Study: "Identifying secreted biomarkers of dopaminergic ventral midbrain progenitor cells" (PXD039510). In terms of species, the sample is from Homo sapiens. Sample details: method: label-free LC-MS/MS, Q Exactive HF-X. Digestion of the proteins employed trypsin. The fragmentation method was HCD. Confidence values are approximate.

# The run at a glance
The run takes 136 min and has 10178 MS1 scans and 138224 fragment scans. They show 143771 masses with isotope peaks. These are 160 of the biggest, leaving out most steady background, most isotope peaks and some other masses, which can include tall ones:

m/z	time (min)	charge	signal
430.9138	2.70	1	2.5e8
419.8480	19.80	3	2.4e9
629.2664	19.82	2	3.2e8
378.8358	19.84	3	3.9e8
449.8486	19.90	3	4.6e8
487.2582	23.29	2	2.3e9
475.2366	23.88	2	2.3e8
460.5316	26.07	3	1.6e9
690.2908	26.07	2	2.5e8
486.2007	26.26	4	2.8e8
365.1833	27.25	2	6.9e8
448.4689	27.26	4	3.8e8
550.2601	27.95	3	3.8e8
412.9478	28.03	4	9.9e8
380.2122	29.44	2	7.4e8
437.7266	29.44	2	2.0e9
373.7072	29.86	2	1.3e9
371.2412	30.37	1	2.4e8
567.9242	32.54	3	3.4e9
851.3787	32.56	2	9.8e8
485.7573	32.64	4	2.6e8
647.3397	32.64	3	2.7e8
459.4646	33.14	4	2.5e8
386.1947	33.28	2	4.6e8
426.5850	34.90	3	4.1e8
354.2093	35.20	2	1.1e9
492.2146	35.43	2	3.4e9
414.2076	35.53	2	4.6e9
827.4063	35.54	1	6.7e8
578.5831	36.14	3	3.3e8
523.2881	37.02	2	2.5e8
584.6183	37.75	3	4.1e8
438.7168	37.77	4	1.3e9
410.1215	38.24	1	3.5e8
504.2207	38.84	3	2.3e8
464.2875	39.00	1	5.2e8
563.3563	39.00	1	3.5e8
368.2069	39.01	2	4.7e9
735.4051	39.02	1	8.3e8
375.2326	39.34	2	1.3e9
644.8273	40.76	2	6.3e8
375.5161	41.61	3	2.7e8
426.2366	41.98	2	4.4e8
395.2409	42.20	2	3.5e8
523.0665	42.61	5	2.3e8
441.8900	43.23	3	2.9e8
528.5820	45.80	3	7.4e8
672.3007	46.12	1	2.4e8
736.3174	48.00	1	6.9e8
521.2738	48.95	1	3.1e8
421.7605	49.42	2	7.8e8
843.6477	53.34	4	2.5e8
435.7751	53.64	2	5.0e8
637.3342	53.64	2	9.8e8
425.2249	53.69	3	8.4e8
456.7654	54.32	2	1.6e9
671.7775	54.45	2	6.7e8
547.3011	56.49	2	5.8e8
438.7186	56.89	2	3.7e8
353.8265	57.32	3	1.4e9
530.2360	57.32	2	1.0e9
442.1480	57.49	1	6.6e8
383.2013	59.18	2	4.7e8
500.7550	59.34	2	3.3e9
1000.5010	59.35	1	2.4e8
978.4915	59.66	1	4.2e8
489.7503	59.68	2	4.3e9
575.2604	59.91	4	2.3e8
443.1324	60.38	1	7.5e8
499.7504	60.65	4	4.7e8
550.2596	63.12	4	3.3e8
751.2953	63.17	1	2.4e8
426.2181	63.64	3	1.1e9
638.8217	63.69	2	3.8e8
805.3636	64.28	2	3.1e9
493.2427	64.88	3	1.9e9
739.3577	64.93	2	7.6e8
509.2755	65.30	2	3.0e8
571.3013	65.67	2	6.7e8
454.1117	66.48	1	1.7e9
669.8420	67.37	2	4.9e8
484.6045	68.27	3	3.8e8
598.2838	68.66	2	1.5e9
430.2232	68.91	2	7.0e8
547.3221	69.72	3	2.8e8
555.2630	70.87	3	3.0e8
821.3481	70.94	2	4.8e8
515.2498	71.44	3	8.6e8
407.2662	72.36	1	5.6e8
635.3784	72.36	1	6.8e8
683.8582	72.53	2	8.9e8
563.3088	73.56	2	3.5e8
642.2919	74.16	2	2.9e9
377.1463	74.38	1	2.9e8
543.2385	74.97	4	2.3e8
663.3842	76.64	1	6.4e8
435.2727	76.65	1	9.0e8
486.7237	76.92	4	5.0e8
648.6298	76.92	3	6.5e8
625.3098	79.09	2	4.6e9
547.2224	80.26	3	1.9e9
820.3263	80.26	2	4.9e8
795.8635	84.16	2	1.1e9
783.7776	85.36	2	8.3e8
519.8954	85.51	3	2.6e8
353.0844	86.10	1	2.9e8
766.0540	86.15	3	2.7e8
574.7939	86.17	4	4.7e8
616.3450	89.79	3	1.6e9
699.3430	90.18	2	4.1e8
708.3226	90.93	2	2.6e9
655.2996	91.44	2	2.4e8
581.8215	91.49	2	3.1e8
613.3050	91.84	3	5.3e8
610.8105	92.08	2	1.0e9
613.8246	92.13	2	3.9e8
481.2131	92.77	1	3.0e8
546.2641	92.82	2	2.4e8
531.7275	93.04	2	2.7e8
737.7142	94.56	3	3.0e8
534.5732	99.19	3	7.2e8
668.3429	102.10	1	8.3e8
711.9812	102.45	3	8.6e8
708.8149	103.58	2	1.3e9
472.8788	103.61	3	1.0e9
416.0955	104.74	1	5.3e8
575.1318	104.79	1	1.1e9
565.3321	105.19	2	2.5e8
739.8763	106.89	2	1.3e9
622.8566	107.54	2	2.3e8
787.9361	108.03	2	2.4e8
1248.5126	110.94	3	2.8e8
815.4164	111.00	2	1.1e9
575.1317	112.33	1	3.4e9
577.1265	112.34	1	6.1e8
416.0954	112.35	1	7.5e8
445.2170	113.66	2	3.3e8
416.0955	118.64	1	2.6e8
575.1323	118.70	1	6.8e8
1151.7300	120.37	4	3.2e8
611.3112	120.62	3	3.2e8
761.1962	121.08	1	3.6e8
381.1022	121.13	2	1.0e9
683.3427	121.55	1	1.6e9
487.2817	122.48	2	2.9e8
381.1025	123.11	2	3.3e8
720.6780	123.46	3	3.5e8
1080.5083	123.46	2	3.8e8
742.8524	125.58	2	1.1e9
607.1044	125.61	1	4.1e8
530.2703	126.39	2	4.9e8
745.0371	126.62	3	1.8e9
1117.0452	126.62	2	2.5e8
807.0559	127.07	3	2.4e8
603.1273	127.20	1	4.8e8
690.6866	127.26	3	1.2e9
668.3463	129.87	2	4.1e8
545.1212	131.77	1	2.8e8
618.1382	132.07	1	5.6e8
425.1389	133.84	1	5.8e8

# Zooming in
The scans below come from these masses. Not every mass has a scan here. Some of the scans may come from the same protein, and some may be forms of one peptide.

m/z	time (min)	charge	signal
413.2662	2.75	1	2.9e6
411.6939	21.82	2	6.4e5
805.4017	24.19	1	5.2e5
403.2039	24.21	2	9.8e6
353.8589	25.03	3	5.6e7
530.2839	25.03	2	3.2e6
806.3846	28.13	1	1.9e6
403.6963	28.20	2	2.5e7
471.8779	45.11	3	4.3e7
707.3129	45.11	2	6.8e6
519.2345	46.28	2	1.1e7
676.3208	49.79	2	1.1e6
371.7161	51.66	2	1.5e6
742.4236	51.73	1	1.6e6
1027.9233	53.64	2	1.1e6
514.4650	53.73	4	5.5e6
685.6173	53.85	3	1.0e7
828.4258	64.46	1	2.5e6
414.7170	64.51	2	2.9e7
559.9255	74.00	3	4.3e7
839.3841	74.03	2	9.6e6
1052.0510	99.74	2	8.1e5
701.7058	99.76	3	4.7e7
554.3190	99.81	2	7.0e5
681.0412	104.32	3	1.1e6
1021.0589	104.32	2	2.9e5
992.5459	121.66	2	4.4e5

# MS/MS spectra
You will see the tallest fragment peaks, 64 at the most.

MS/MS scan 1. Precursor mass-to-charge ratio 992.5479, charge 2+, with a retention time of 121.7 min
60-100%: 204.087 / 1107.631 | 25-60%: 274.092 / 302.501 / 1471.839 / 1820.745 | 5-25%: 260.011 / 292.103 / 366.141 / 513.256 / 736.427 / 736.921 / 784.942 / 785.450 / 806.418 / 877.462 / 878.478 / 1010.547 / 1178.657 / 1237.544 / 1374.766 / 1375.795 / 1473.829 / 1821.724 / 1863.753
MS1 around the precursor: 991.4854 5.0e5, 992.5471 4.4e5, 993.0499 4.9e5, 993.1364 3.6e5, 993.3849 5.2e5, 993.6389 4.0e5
First choice: LAACGPPPVAPPAAVAAVAGGAR
Assignment confidence: 0.60
Competing matches: none in contention
From: Insulin-like growth factor-binding protein 2 (IGFBP2, P18065), if the peptide is right
Fragment annotation:
513.26 → b6
736.43 → y17++
784.94 → y18++
785.45 → y18++ iso1
806.42 → b9
877.46 → b10
1107.63 → y13
1178.66 → y14
1374.77 → y16
1471.84 → y17

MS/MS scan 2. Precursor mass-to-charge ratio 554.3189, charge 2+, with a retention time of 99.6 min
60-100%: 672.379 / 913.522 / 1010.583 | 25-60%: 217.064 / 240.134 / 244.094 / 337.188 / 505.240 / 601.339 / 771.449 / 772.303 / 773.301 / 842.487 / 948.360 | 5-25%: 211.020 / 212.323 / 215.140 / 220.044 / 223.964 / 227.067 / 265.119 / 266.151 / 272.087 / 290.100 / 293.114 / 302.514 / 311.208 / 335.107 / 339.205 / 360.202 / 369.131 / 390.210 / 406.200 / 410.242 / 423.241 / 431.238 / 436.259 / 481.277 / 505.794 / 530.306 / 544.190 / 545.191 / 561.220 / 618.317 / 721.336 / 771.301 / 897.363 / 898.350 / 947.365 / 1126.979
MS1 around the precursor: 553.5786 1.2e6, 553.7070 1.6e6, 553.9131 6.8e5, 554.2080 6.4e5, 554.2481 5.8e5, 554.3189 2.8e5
First choice: PPAAVAAVAGGAR
Assignment confidence: 0.99
Competing matches: none in contention
From: Insulin-like growth factor-binding protein 2 (IGFBP2, P18065)
Fragment annotation:
240.13 → internal-PAA
266.15 → b3
337.19 → b4
339.21 → internal-PAAV
360.20 → y4
410.24 → internal-PAAVA
431.24 → y5
436.26 → b5
481.28 → internal-PAAVAA
505.79 → y12++
530.31 → y6
601.34 → y7
672.38 → y8
771.45 → y9
842.49 → y10
913.52 → y11
1010.58 → y12

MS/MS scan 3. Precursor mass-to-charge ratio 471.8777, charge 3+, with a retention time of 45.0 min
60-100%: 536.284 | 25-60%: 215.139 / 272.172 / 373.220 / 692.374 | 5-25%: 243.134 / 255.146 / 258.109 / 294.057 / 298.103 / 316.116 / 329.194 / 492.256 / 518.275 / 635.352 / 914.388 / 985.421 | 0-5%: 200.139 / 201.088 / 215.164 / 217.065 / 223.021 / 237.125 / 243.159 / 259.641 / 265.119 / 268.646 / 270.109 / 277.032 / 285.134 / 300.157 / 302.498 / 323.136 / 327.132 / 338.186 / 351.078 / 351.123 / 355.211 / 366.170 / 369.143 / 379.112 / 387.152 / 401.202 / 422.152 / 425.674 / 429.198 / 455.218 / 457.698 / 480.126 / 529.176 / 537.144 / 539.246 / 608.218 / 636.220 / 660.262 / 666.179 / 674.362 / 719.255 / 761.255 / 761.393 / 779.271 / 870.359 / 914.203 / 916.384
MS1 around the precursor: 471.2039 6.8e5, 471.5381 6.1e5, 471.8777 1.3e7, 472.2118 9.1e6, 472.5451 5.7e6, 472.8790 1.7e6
First choice: LEGEAC(+119.00)GVYTPR
Assignment confidence: 0.90
Competing matches: none in contention
From: Insulin-like growth factor-binding protein 2 (IGFBP2, P18065)
Fragment annotation:
201.09 → internal-EA
215.14 → a2
237.13 → internal-YT-CO
243.13 → b2
255.15 → y2-NH3
258.11 → internal-GEA
259.64 → y4-H2O++
265.12 → internal-YT
268.65 → y4++
272.17 → y2
294.06 → internal-AC(+119.00)
298.10 → internal-EGE-H2O
300.16 → b3
316.12 → internal-EGE
351.08 → internal-AC(+119.00)G
355.21 → y3-H2O
373.22 → y3
379.11 → internal-C(+119.00)GV
387.15 → internal-EGEA
401.20 → a4
429.20 → b4
457.70 → y7++
480.13 → internal-GEAC(+119.00)
518.28 → y4-H2O
536.28 → y4
635.35 → y5
674.36 → y6-H2O
692.37 → y6
761.26 → b7-H2O
779.27 → b7
914.39 → y7
985.42 → y8

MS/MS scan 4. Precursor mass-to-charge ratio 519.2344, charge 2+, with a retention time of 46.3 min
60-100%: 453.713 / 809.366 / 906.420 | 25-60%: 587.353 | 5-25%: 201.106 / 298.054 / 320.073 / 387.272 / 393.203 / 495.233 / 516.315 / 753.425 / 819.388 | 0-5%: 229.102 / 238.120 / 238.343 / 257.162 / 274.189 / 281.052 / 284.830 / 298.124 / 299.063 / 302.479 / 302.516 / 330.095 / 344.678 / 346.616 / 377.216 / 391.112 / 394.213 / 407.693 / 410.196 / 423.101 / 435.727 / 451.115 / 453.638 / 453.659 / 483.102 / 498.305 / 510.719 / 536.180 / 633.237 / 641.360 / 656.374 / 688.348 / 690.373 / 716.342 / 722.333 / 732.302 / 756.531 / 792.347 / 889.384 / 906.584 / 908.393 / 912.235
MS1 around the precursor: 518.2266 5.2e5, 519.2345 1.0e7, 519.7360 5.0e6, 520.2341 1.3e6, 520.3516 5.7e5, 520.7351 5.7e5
First choice: MPC(+119.00)AELVR
Assignment confidence: 0.90
Competing matches: none in contention
From: Insulin-like growth factor-binding protein 2 (IGFBP2, P18065)
Fragment annotation:
201.11 → a2
229.10 → b2
257.16 → y2-NH3
274.19 → y2
320.07 → internal-PC(+119.00)
387.27 → y3
391.11 → internal-PC(+119.00)A
423.10 → internal-C(+119.00)AE
451.12 → b3
453.71 → y7++
498.31 → y4-H2O
510.72 → precursor-NH3++
516.32 → y4
587.35 → y5
633.24 → internal-PC(+119.00)AEL
792.35 → y6-NH3
809.37 → y6
906.42 → y7

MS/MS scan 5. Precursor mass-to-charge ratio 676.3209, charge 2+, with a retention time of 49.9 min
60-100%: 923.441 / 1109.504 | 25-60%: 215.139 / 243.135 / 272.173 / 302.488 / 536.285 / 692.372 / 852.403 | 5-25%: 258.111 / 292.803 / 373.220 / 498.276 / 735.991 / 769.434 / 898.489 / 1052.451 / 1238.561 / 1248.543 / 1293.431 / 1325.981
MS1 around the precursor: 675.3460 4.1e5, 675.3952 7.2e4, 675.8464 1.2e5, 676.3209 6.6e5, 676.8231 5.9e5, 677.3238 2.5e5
Compared with scan 3, this peptide measures about 61.98 Da lighter. Recurring here: scan 3's b2, y2, y3, y4 and y6. Shifted by that mass: that scan's y7 to 852.40, y8 to 923.44.
First choice: LEGEAC(+57.02)GVYTPR
Assignment confidence: 0.99
Competing matches: none in contention
From: Insulin-like growth factor-binding protein 2 (IGFBP2, P18065)
Fragment annotation:
215.14 → a2
243.14 → b2
258.11 → internal-GEA
272.17 → y2
373.22 → y3
536.29 → y4
692.37 → y6
852.40 → y7
923.44 → y8
1109.50 → y10
1238.56 → y11

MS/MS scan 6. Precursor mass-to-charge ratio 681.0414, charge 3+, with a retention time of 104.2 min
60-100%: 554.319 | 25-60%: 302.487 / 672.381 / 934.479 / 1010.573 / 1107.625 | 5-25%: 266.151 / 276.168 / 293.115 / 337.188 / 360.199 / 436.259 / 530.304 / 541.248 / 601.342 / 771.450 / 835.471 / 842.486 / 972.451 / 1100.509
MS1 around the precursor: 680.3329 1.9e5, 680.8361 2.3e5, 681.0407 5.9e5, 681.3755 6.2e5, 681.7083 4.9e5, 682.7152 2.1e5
Compared with scan 2, the neutral mass is about 933.48 Da heavier. The peaks in common include that scan's y4, y6, y7, y8, y9, y10 and y12.
First choice: LAAC(+57.02)GPPPVAPPAAVAAVAGGAR
Assignment confidence: 0.90
Competing matches: none in contention
From: Insulin-like growth factor-binding protein 2 (IGFBP2, P18065)
Fragment annotation:
266.15 → internal-APP
337.19 → internal-APPA
360.20 → y4
436.26 → internal-PPAAV
530.30 → y6
554.32 → y13++
601.34 → y7
672.38 → y8
771.45 → y9
842.49 → y10
934.48 → b10
1010.57 → y12
1107.63 → y13

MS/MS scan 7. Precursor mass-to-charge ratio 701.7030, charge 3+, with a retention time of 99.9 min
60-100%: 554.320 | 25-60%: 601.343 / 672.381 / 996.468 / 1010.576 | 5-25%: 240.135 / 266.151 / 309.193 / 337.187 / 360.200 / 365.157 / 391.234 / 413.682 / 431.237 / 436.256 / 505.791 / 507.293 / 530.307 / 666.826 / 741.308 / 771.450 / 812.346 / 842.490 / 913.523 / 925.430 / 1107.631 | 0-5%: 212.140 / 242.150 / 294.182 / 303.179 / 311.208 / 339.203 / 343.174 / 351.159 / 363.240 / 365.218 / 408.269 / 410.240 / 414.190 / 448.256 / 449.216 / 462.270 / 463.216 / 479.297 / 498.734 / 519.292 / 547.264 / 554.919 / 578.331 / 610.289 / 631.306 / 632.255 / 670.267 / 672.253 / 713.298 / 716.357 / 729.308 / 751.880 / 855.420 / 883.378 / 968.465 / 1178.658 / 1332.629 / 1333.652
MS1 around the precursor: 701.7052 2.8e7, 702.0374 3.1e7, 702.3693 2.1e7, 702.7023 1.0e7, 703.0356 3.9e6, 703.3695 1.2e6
Relative to scan 6, this peptide measures about 61.98 Da heavier. The peaks in common include scan 6's y6, y7, y8, y9, y10, y12, y13 and y13++. Shifted by that mass: scan 6's b10 to 996.47.
First choice: LAAC(+119.00)GPPPVAPPAAVAAVAGGAR
Assignment confidence: 0.80
Competing matches: none in contention
From: Insulin-like growth factor-binding protein 2 (IGFBP2, P18065), if the peptide is right
Fragment annotation:
240.14 → internal-PAA
242.15 → internal-AAV
266.15 → internal-APP
294.18 → internal-PPV
303.18 → y3
337.19 → internal-APPA
339.20 → internal-PAAV
343.17 → y4-NH3
360.20 → y4
365.22 → internal-PPVA
391.23 → internal-PPPV
410.24 → internal-PAAVA
431.24 → y5
436.26 → internal-PPAAV
462.27 → internal-PPPVA
505.79 → y12++
507.29 → internal-PPAAVA
530.31 → y6
554.32 → y13++
601.34 → y7
632.26 → b6
672.38 → y8
729.31 → b7
771.45 → y9
842.49 → y10
913.52 → y11
925.43 → b9
996.47 → b10
1010.58 → y12
1107.63 → y13
1178.66 → y14

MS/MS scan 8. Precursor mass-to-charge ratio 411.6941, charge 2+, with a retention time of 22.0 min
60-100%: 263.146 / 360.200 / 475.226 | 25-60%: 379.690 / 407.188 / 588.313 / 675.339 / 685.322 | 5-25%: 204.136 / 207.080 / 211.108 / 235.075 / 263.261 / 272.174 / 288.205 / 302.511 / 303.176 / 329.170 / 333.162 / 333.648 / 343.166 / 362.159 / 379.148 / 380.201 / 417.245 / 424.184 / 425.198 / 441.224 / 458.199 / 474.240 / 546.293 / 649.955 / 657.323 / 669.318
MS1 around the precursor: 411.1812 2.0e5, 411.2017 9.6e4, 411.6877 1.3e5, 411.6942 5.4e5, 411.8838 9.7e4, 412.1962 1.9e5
First choice: M(+15.99)SLN(+0.98)GQR
Assignment confidence: 0.99
Competing matches: none in contention
From: Insulin-like growth factor-binding protein 2 (IGFBP2, P18065)
Fragment annotation:
207.08 → a2
235.08 → b2
303.18 → y2
329.17 → y6-H2O++
343.17 → y3-NH3
360.20 → y3
458.20 → y4-NH3
475.23 → y4
588.31 → y5
657.32 → y6-H2O
675.34 → y6

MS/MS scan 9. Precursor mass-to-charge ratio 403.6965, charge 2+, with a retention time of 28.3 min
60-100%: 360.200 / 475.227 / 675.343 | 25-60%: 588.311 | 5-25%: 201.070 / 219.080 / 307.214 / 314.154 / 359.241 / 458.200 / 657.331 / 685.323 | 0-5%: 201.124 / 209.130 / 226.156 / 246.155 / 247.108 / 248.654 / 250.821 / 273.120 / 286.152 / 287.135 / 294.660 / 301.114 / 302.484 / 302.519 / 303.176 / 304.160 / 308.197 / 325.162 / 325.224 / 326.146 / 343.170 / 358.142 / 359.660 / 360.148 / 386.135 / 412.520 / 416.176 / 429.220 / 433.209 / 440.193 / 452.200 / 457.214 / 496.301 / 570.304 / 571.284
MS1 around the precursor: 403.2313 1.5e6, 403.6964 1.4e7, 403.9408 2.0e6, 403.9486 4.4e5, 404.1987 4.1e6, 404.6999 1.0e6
Against scan 8, this peptide measures about 16.00 Da lighter. Recurring here: scan 8's y2, y3, y4, y5 and y6. Moved by the same mass: scan 8's b2 to 219.08.
First choice: MSLN(+0.98)GQR
Assignment confidence: 0.99
Competing matches: none in contention
From: Insulin-like growth factor-binding protein 2 (IGFBP2, P18065)
Fragment annotation:
201.07 → b2-H2O
201.12 → internal-SL
219.08 → b2
286.15 → y2-NH3
294.66 → y5++
301.11 → internal-N(+0.98)GQ
303.18 → y2
314.15 → b3-H2O
343.17 → y3-NH3
360.20 → y3
457.21 → y4-H2O
458.20 → y4-NH3
475.23 → y4
571.28 → y5-NH3
588.31 → y5
657.33 → y6-H2O
675.34 → y6

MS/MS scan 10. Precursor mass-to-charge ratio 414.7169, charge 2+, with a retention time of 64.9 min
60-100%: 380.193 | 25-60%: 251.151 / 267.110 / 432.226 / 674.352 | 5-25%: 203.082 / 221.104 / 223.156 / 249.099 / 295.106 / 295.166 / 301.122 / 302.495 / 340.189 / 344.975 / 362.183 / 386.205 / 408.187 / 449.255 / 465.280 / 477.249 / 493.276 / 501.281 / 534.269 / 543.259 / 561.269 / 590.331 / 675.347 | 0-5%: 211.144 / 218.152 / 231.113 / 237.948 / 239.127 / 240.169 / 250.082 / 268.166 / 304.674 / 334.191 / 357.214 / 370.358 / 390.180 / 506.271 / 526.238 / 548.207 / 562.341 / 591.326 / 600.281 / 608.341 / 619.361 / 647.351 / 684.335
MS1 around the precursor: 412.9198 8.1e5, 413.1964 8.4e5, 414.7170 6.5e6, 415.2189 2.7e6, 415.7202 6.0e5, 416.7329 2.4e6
First choice: GPLEHLY
Assignment confidence: 0.99
Competing matches: none in contention
From: Insulin-like growth factor-binding protein 2 (IGFBP2, P18065)
Fragment annotation:
240.17 → a3
268.17 → b3
295.17 → y2
340.19 → internal-PLE
362.18 → internal-LEH-H2O
380.19 → internal-LEH
386.21 → y6++
432.23 → y3
477.25 → internal-PLEH
493.28 → internal-LEHL
506.27 → a5
534.27 → b5
543.26 → y4-H2O
561.27 → y4
590.33 → internal-PLEHL
619.36 → a6
647.35 → b6
674.35 → y5

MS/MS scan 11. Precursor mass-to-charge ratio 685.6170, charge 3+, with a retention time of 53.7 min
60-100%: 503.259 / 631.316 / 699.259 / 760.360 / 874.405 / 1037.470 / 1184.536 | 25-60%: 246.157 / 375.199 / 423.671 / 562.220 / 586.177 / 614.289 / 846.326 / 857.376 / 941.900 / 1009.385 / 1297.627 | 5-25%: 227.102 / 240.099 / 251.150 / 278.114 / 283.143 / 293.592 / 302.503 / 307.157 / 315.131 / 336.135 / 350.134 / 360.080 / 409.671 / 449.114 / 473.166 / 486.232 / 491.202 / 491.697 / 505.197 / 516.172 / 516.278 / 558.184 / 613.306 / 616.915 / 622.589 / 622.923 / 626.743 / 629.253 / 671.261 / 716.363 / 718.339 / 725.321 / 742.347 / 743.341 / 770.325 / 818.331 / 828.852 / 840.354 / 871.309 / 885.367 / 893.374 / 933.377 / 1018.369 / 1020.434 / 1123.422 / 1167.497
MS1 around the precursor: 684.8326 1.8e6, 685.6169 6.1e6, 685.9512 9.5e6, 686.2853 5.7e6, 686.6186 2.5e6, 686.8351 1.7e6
First choice: GDPEC(+119.00)HLFYNEQQEAR
Assignment confidence: 0.85
Competing matches: none in contention
From: Insulin-like growth factor-binding protein 2 (IGFBP2, P18065)
Fragment annotation:
227.10 → internal-PE
246.16 → y2
251.15 → internal-HL
278.11 → internal-YN
307.16 → y5-H2O++
360.08 → internal-C(+119.00)H
375.20 → y3
449.11 → internal-PEC(+119.00)
473.17 → internal-C(+119.00)HL
486.23 → y4-NH3
503.26 → y4
586.18 → internal-PEC(+119.00)H
613.31 → y5-H2O
614.29 → y5-NH3
631.32 → y5
699.26 → internal-PEC(+119.00)HL
742.35 → y6-H2O
743.34 → y6-NH3
760.36 → y6
828.85 → y12++
846.33 → internal-PEC(+119.00)HLF
857.38 → y7-NH3
871.31 → b7
874.41 → y7
893.37 → y13++
933.38 → y14-NH3++
941.90 → y14++
1018.37 → b8
1020.43 → y8-NH3
1037.47 → y8
1184.54 → y9
1297.63 → y10

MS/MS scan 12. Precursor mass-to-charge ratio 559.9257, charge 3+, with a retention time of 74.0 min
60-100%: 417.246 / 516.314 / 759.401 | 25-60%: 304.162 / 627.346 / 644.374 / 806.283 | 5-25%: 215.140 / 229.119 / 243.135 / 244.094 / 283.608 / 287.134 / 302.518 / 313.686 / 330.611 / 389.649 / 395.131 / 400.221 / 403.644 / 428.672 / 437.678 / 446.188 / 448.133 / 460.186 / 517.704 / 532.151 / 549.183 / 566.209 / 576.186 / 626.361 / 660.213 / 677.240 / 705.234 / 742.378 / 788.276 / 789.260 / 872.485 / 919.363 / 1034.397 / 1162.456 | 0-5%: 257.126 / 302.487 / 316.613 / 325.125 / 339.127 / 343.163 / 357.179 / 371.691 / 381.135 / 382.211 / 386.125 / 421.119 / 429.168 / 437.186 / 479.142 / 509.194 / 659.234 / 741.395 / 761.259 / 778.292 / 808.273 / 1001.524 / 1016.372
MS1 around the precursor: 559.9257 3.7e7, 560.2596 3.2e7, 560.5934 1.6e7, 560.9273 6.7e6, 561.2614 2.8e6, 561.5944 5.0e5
First choice: TPC(+119.00)QQELDQVLER
Assignment confidence: 0.85
Competing matches: none in contention
From: Insulin-like growth factor-binding protein 2 (IGFBP2, P18065)
Fragment annotation:
215.14 → internal-EL-CO
229.12 → internal-LD
243.14 → internal-EL
244.09 → internal-DQ
257.13 → internal-QQ
287.13 → y2-NH3
304.16 → y2
313.69 → y5-H2O++
343.16 → internal-DQV
357.18 → internal-LDQ
371.69 → y6-NH3++
400.22 → y3-NH3
417.25 → y3
421.12 → b3
448.13 → internal-PC(+119.00)Q
479.14 → internal-C(+119.00)QQ
516.31 → y4
532.15 → b4-NH3
549.18 → b4
626.36 → y5-H2O
627.35 → y5-NH3
644.37 → y5
659.23 → b5-H2O
660.21 → b5-NH3
677.24 → b5
705.23 → internal-PC(+119.00)QQE
741.40 → y6-H2O
742.38 → y6-NH3
759.40 → y6
778.29 → a6
788.28 → b6-H2O
789.26 → b6-NH3
806.28 → b6
872.49 → y7
919.36 → b7
1001.52 → y8
1034.40 → b8
1162.46 → b9

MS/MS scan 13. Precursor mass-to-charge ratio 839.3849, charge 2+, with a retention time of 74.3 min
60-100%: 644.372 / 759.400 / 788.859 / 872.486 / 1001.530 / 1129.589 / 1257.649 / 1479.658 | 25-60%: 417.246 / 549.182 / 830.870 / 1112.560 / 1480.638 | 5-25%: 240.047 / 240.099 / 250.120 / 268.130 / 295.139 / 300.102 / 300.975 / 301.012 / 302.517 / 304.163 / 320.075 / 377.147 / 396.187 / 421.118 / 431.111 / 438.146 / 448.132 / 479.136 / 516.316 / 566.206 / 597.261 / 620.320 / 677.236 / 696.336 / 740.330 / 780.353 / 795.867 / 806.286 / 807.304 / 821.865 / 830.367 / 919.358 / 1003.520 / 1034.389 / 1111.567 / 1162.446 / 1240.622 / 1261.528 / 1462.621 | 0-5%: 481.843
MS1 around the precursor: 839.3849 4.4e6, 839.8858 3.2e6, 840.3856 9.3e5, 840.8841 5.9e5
The same neutral mass as scan 12, in a different charge state and at about the same time. Shared peaks include scan 12's b9, y2, y3, y4, y5, y6, y7 and y8.
First choice: TPC(+119.00)QQELDQVLER
Assignment confidence: 0.90
Competing matches: none in contention
From: Insulin-like growth factor-binding protein 2 (IGFBP2, P18065)
Fragment annotation:
304.16 → y2
320.08 → internal-PC(+119.00)
417.25 → y3
421.12 → b3
448.13 → internal-PC(+119.00)Q
479.14 → internal-C(+119.00)QQ
516.32 → y4
549.18 → b4
620.32 → y10-H2O++
644.37 → y5
677.24 → b5
740.33 → y11++
759.40 → y6
780.35 → y12-NH3++
788.86 → y12++
806.29 → b6
830.37 → precursor-H2O++
830.87 → precursor-NH3++
872.49 → y7
919.36 → b7
1001.53 → y8
1034.39 → b8
1111.57 → y9-H2O
1112.56 → y9-NH3
1129.59 → y9
1162.45 → b9
1240.62 → y10-NH3
1257.65 → y10
1261.53 → b10
1462.62 → y11-NH3
1479.66 → y11

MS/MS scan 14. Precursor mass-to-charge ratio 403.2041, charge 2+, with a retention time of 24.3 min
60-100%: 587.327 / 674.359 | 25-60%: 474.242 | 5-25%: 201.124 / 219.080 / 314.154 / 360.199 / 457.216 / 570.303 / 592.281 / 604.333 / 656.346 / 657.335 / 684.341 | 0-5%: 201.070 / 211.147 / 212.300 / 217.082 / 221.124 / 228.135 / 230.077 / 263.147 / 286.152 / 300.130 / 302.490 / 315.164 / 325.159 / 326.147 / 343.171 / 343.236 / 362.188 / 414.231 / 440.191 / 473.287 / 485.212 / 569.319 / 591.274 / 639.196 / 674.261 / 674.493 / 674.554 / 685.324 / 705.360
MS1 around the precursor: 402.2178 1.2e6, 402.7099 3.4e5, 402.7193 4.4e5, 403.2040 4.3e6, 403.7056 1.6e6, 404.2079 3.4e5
Against scan 9, the neutral mass is about 0.98 Da lighter. Shared peaks include scan 9's b2 and y3. Shifted by that mass: that scan's y4 to 474.24, y5 to 587.33, y6 to 674.36.
First choice: MSLNGQR
Assignment confidence: 0.99
Competing matches: none in contention
From: Insulin-like growth factor-binding protein 2 (IGFBP2, P18065)
Fragment annotation:
201.07 → b2-H2O
201.12 → internal-SL
219.08 → b2
228.14 → internal-LN
286.15 → y2-NH3
300.13 → internal-NGQ
314.15 → b3-H2O
315.16 → internal-SLN
343.17 → y3-NH3
360.20 → y3
457.22 → y4-NH3
474.24 → y4
570.30 → y5-NH3
587.33 → y5
656.35 → y6-H2O
657.34 → y6-NH3
674.36 → y6

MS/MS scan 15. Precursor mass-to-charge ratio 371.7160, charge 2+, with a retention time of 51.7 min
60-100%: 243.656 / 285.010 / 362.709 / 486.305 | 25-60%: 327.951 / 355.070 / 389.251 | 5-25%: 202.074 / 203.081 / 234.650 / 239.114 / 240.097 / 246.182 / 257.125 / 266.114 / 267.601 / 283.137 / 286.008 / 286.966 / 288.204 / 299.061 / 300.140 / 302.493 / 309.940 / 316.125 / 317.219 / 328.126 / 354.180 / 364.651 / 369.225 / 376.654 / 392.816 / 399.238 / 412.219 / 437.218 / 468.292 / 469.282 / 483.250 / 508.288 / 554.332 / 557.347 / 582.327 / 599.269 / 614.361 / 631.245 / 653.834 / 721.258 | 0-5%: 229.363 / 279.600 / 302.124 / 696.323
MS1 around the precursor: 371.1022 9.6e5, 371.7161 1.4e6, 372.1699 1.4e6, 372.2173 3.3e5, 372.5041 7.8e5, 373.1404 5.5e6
First choice: QGAPTIR
Assignment confidence: 0.99
Competing matches: none in contention
From: Insulin-like growth factor-binding protein 2 (IGFBP2, P18065)
Fragment annotation:
234.65 → y4-H2O++
239.11 → b3-H2O
240.10 → b3-NH3
243.66 → y4++
257.13 → b3
288.20 → y2
354.18 → b4
362.71 → precursor-H2O++
389.25 → y3
437.22 → b5-H2O
468.29 → y4-H2O
469.28 → y4-NH3
486.31 → y4
557.35 → y5
614.36 → y6

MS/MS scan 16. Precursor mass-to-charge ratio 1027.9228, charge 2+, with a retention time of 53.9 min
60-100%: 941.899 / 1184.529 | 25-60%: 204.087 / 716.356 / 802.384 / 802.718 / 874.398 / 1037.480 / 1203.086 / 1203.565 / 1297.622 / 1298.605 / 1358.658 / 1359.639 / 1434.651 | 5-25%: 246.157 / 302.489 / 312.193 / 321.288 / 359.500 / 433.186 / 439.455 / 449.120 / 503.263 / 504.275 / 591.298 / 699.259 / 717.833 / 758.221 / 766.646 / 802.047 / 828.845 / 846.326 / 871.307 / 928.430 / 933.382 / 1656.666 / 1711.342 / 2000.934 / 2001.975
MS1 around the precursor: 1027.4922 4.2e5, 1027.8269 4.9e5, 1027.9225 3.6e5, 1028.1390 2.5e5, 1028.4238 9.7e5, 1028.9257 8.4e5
The same neutral mass as scan 11, in a different charge state and at about the same time. The peaks in common include that scan's y2, y4, y7, y8, y9, y10, y12++ and y14++.
First choice: GDPEC(+119.00)HLFYNEQQEAR
Assignment confidence: 0.90
Competing matches: none in contention
From: Insulin-like growth factor-binding protein 2 (IGFBP2, P18065)
Fragment annotation:
246.16 → y2
503.26 → y4
699.26 → internal-PEC(+119.00)HL
717.83 → y11++
758.22 → b6
828.85 → y12++
846.33 → internal-PEC(+119.00)HLF
871.31 → b7
874.40 → y7
933.38 → y14-NH3++
941.90 → y14++
1037.48 → y8
1184.53 → y9
1297.62 → y10
1434.65 → y11
1656.67 → y12

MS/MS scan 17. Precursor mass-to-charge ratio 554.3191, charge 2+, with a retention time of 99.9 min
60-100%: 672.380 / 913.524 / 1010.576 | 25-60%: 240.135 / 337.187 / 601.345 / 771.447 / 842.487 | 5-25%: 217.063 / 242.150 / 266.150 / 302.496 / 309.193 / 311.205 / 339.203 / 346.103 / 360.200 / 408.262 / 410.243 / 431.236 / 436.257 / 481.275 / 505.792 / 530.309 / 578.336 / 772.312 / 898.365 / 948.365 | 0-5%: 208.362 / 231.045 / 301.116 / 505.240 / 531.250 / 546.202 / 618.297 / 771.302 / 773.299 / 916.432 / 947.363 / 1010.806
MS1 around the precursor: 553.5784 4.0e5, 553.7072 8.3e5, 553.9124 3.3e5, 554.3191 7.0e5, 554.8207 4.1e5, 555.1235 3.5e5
The same precursor as scan 2 and at about the same time. The peaks in common include scan 2's y6, y7, y8, y9, y10, y11, y12 and y12++.
First choice: PPAAVAAVAGGAR
Assignment confidence: 0.99
Competing matches: none in contention
From: Insulin-like growth factor-binding protein 2 (IGFBP2, P18065)
Fragment annotation:
240.14 → internal-PAA
242.15 → internal-AAV
266.15 → b3
309.19 → a4
337.19 → b4
339.20 → internal-PAAV
360.20 → y4
408.26 → a5
410.24 → internal-PAAVA
431.24 → y5
436.26 → b5
481.28 → internal-PAAVAA
505.79 → y12++
530.31 → y6
578.34 → b7
601.35 → y7
672.38 → y8
771.45 → y9
842.49 → y10
913.52 → y11
1010.58 → y12

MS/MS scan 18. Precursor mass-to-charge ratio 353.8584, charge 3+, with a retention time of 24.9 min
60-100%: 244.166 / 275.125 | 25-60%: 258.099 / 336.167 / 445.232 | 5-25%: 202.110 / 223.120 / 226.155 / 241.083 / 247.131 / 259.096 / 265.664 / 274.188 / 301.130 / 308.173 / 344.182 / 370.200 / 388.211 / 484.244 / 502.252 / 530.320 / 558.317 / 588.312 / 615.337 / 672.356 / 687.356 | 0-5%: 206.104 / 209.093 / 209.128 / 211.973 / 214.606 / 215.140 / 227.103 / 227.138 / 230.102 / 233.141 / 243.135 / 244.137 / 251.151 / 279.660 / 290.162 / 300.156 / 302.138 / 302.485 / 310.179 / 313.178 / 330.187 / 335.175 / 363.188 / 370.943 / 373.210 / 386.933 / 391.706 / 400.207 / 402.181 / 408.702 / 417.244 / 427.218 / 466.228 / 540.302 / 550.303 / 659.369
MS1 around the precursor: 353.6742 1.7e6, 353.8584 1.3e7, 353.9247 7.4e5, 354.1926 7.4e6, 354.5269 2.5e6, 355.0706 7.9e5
First choice: HHLGLEEPK
Assignment confidence: 0.99
Competing matches: none in contention
From: Insulin-like growth factor-binding protein 2 (IGFBP2, P18065)
Fragment annotation:
209.09 → internal-EP-H2O
215.14 → internal-LE-CO
223.12 → b4++
226.16 → y2-H2O
227.10 → internal-EP
227.14 → y2-NH3
243.14 → internal-LE
244.17 → y2
247.13 → a2
251.15 → internal-HL
275.13 → b2
279.66 → b5++
300.16 → internal-GLE
308.17 → y5++
335.18 → b6-H2O++
344.18 → b6++
370.20 → b3-H2O
373.21 → y3
388.21 → b3
408.70 → b7++
427.22 → b4-H2O
445.23 → b4
484.24 → y4-H2O
502.25 → y4
530.32 → a5
540.30 → b5-H2O
558.32 → b5
615.34 → y5
672.36 → y6
687.36 → b6

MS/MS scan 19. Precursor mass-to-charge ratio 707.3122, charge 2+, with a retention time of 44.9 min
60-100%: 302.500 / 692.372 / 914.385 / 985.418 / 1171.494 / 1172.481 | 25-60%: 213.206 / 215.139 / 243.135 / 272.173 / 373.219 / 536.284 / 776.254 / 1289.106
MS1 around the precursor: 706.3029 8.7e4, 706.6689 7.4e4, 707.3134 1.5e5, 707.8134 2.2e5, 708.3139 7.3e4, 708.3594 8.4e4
Same neutral mass as scan 3, in a different charge state and at about the same time. The peaks in common include that scan's b2, y2, y3, y4, y6, y7 and y8.
First choice: LEGEAC(+119.00)GVYTPR
Assignment confidence: 0.90
Competing matches: none in contention
From: Insulin-like growth factor-binding protein 2 (IGFBP2, P18065)
Fragment annotation:
215.14 → a2
243.14 → b2
272.17 → y2
373.22 → y3
536.28 → y4
692.37 → y6
914.39 → y7
985.42 → y8
1171.49 → y10

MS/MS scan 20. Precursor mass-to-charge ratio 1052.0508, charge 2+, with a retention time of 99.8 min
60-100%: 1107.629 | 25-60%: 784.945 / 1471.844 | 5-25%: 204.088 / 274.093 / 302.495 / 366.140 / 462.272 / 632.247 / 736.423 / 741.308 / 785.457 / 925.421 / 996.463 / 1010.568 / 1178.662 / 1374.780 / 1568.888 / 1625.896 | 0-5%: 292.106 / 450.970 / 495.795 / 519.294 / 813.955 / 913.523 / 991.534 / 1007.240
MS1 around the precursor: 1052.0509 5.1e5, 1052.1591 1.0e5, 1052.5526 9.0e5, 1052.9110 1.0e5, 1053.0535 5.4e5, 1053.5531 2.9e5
First choice: LAAC(+119.00)GPPPVAPPAAVAAVAGGAR
Assignment confidence: 0.35
Competing matches: none in contention
From: Insulin-like growth factor-binding protein 2 (IGFBP2, P18065), if the peptide is right
Fragment annotation:
462.27 → internal-PPPVA
632.25 → b6
736.42 → y17++
784.95 → y18++
913.52 → y11
925.42 → b9
996.46 → b10
1010.57 → y12
1107.63 → y13
1178.66 → y14
1374.78 → y16
1471.84 → y17
1568.89 → y18
1625.90 → y19

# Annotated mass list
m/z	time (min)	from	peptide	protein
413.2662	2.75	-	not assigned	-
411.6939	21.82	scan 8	M(+15.99)SLN(+0.98)GQR	IGFBP2
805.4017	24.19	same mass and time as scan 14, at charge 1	MSLNGQR	IGFBP2
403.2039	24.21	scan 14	MSLNGQR	IGFBP2
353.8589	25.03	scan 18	HHLGLEEPK	IGFBP2
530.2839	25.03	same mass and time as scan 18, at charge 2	HHLGLEEPK	IGFBP2
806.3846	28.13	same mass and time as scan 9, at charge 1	MSLN(+0.98)GQR	IGFBP2
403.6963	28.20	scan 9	MSLN(+0.98)GQR	IGFBP2
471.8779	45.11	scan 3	LEGEAC(+119.00)GVYTPR	IGFBP2
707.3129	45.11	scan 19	LEGEAC(+119.00)GVYTPR	IGFBP2
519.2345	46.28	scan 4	MPC(+119.00)AELVR	IGFBP2
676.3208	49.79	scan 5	LEGEAC(+57.02)GVYTPR	IGFBP2
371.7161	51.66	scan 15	QGAPTIR	IGFBP2
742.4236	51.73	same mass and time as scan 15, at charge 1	QGAPTIR	IGFBP2
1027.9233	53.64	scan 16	GDPEC(+119.00)HLFYNEQQEAR	IGFBP2
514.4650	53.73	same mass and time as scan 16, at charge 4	GDPEC(+119.00)HLFYNEQQEAR	IGFBP2
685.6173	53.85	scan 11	GDPEC(+119.00)HLFYNEQQEAR	IGFBP2
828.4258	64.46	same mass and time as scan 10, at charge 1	GPLEHLY	IGFBP2
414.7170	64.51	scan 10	GPLEHLY	IGFBP2
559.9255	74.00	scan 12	TPC(+119.00)QQELDQVLER	IGFBP2
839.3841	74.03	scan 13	TPC(+119.00)QQELDQVLER	IGFBP2
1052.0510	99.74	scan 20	LAAC(+119.00)GPPPVAPPAAVAAVAGGAR (only a guess)	IGFBP2, if the peptide is right
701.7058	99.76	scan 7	LAAC(+119.00)GPPPVAPPAAVAAVAGGAR (uncertain)	IGFBP2, if the peptide is right
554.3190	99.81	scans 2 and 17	PPAAVAAVAGGAR	IGFBP2
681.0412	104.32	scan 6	LAAC(+57.02)GPPPVAPPAAVAAVAGGAR	IGFBP2
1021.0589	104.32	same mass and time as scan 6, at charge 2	LAAC(+57.02)GPPPVAPPAAVAAVAGGAR	IGFBP2
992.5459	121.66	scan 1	LAACGPPPVAPPAAVAAVAGGAR (uncertain)	IGFBP2, if the peptide is right

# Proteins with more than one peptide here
- Scans 2, 3, 4, 5, 6, 8, 9, 10, 11, 12, 13, 14, 15, 16, 17, 18 and 19: 10 peptides of Insulin-like growth factor-binding protein 2 (IGFBP2, P18065). These scans cover residues 50-80, 93-104, 208-216, 225-237, 248-254, 274-280 and 295-317 of its 325 residues. Scans 1, 7 and 20 may belong here too.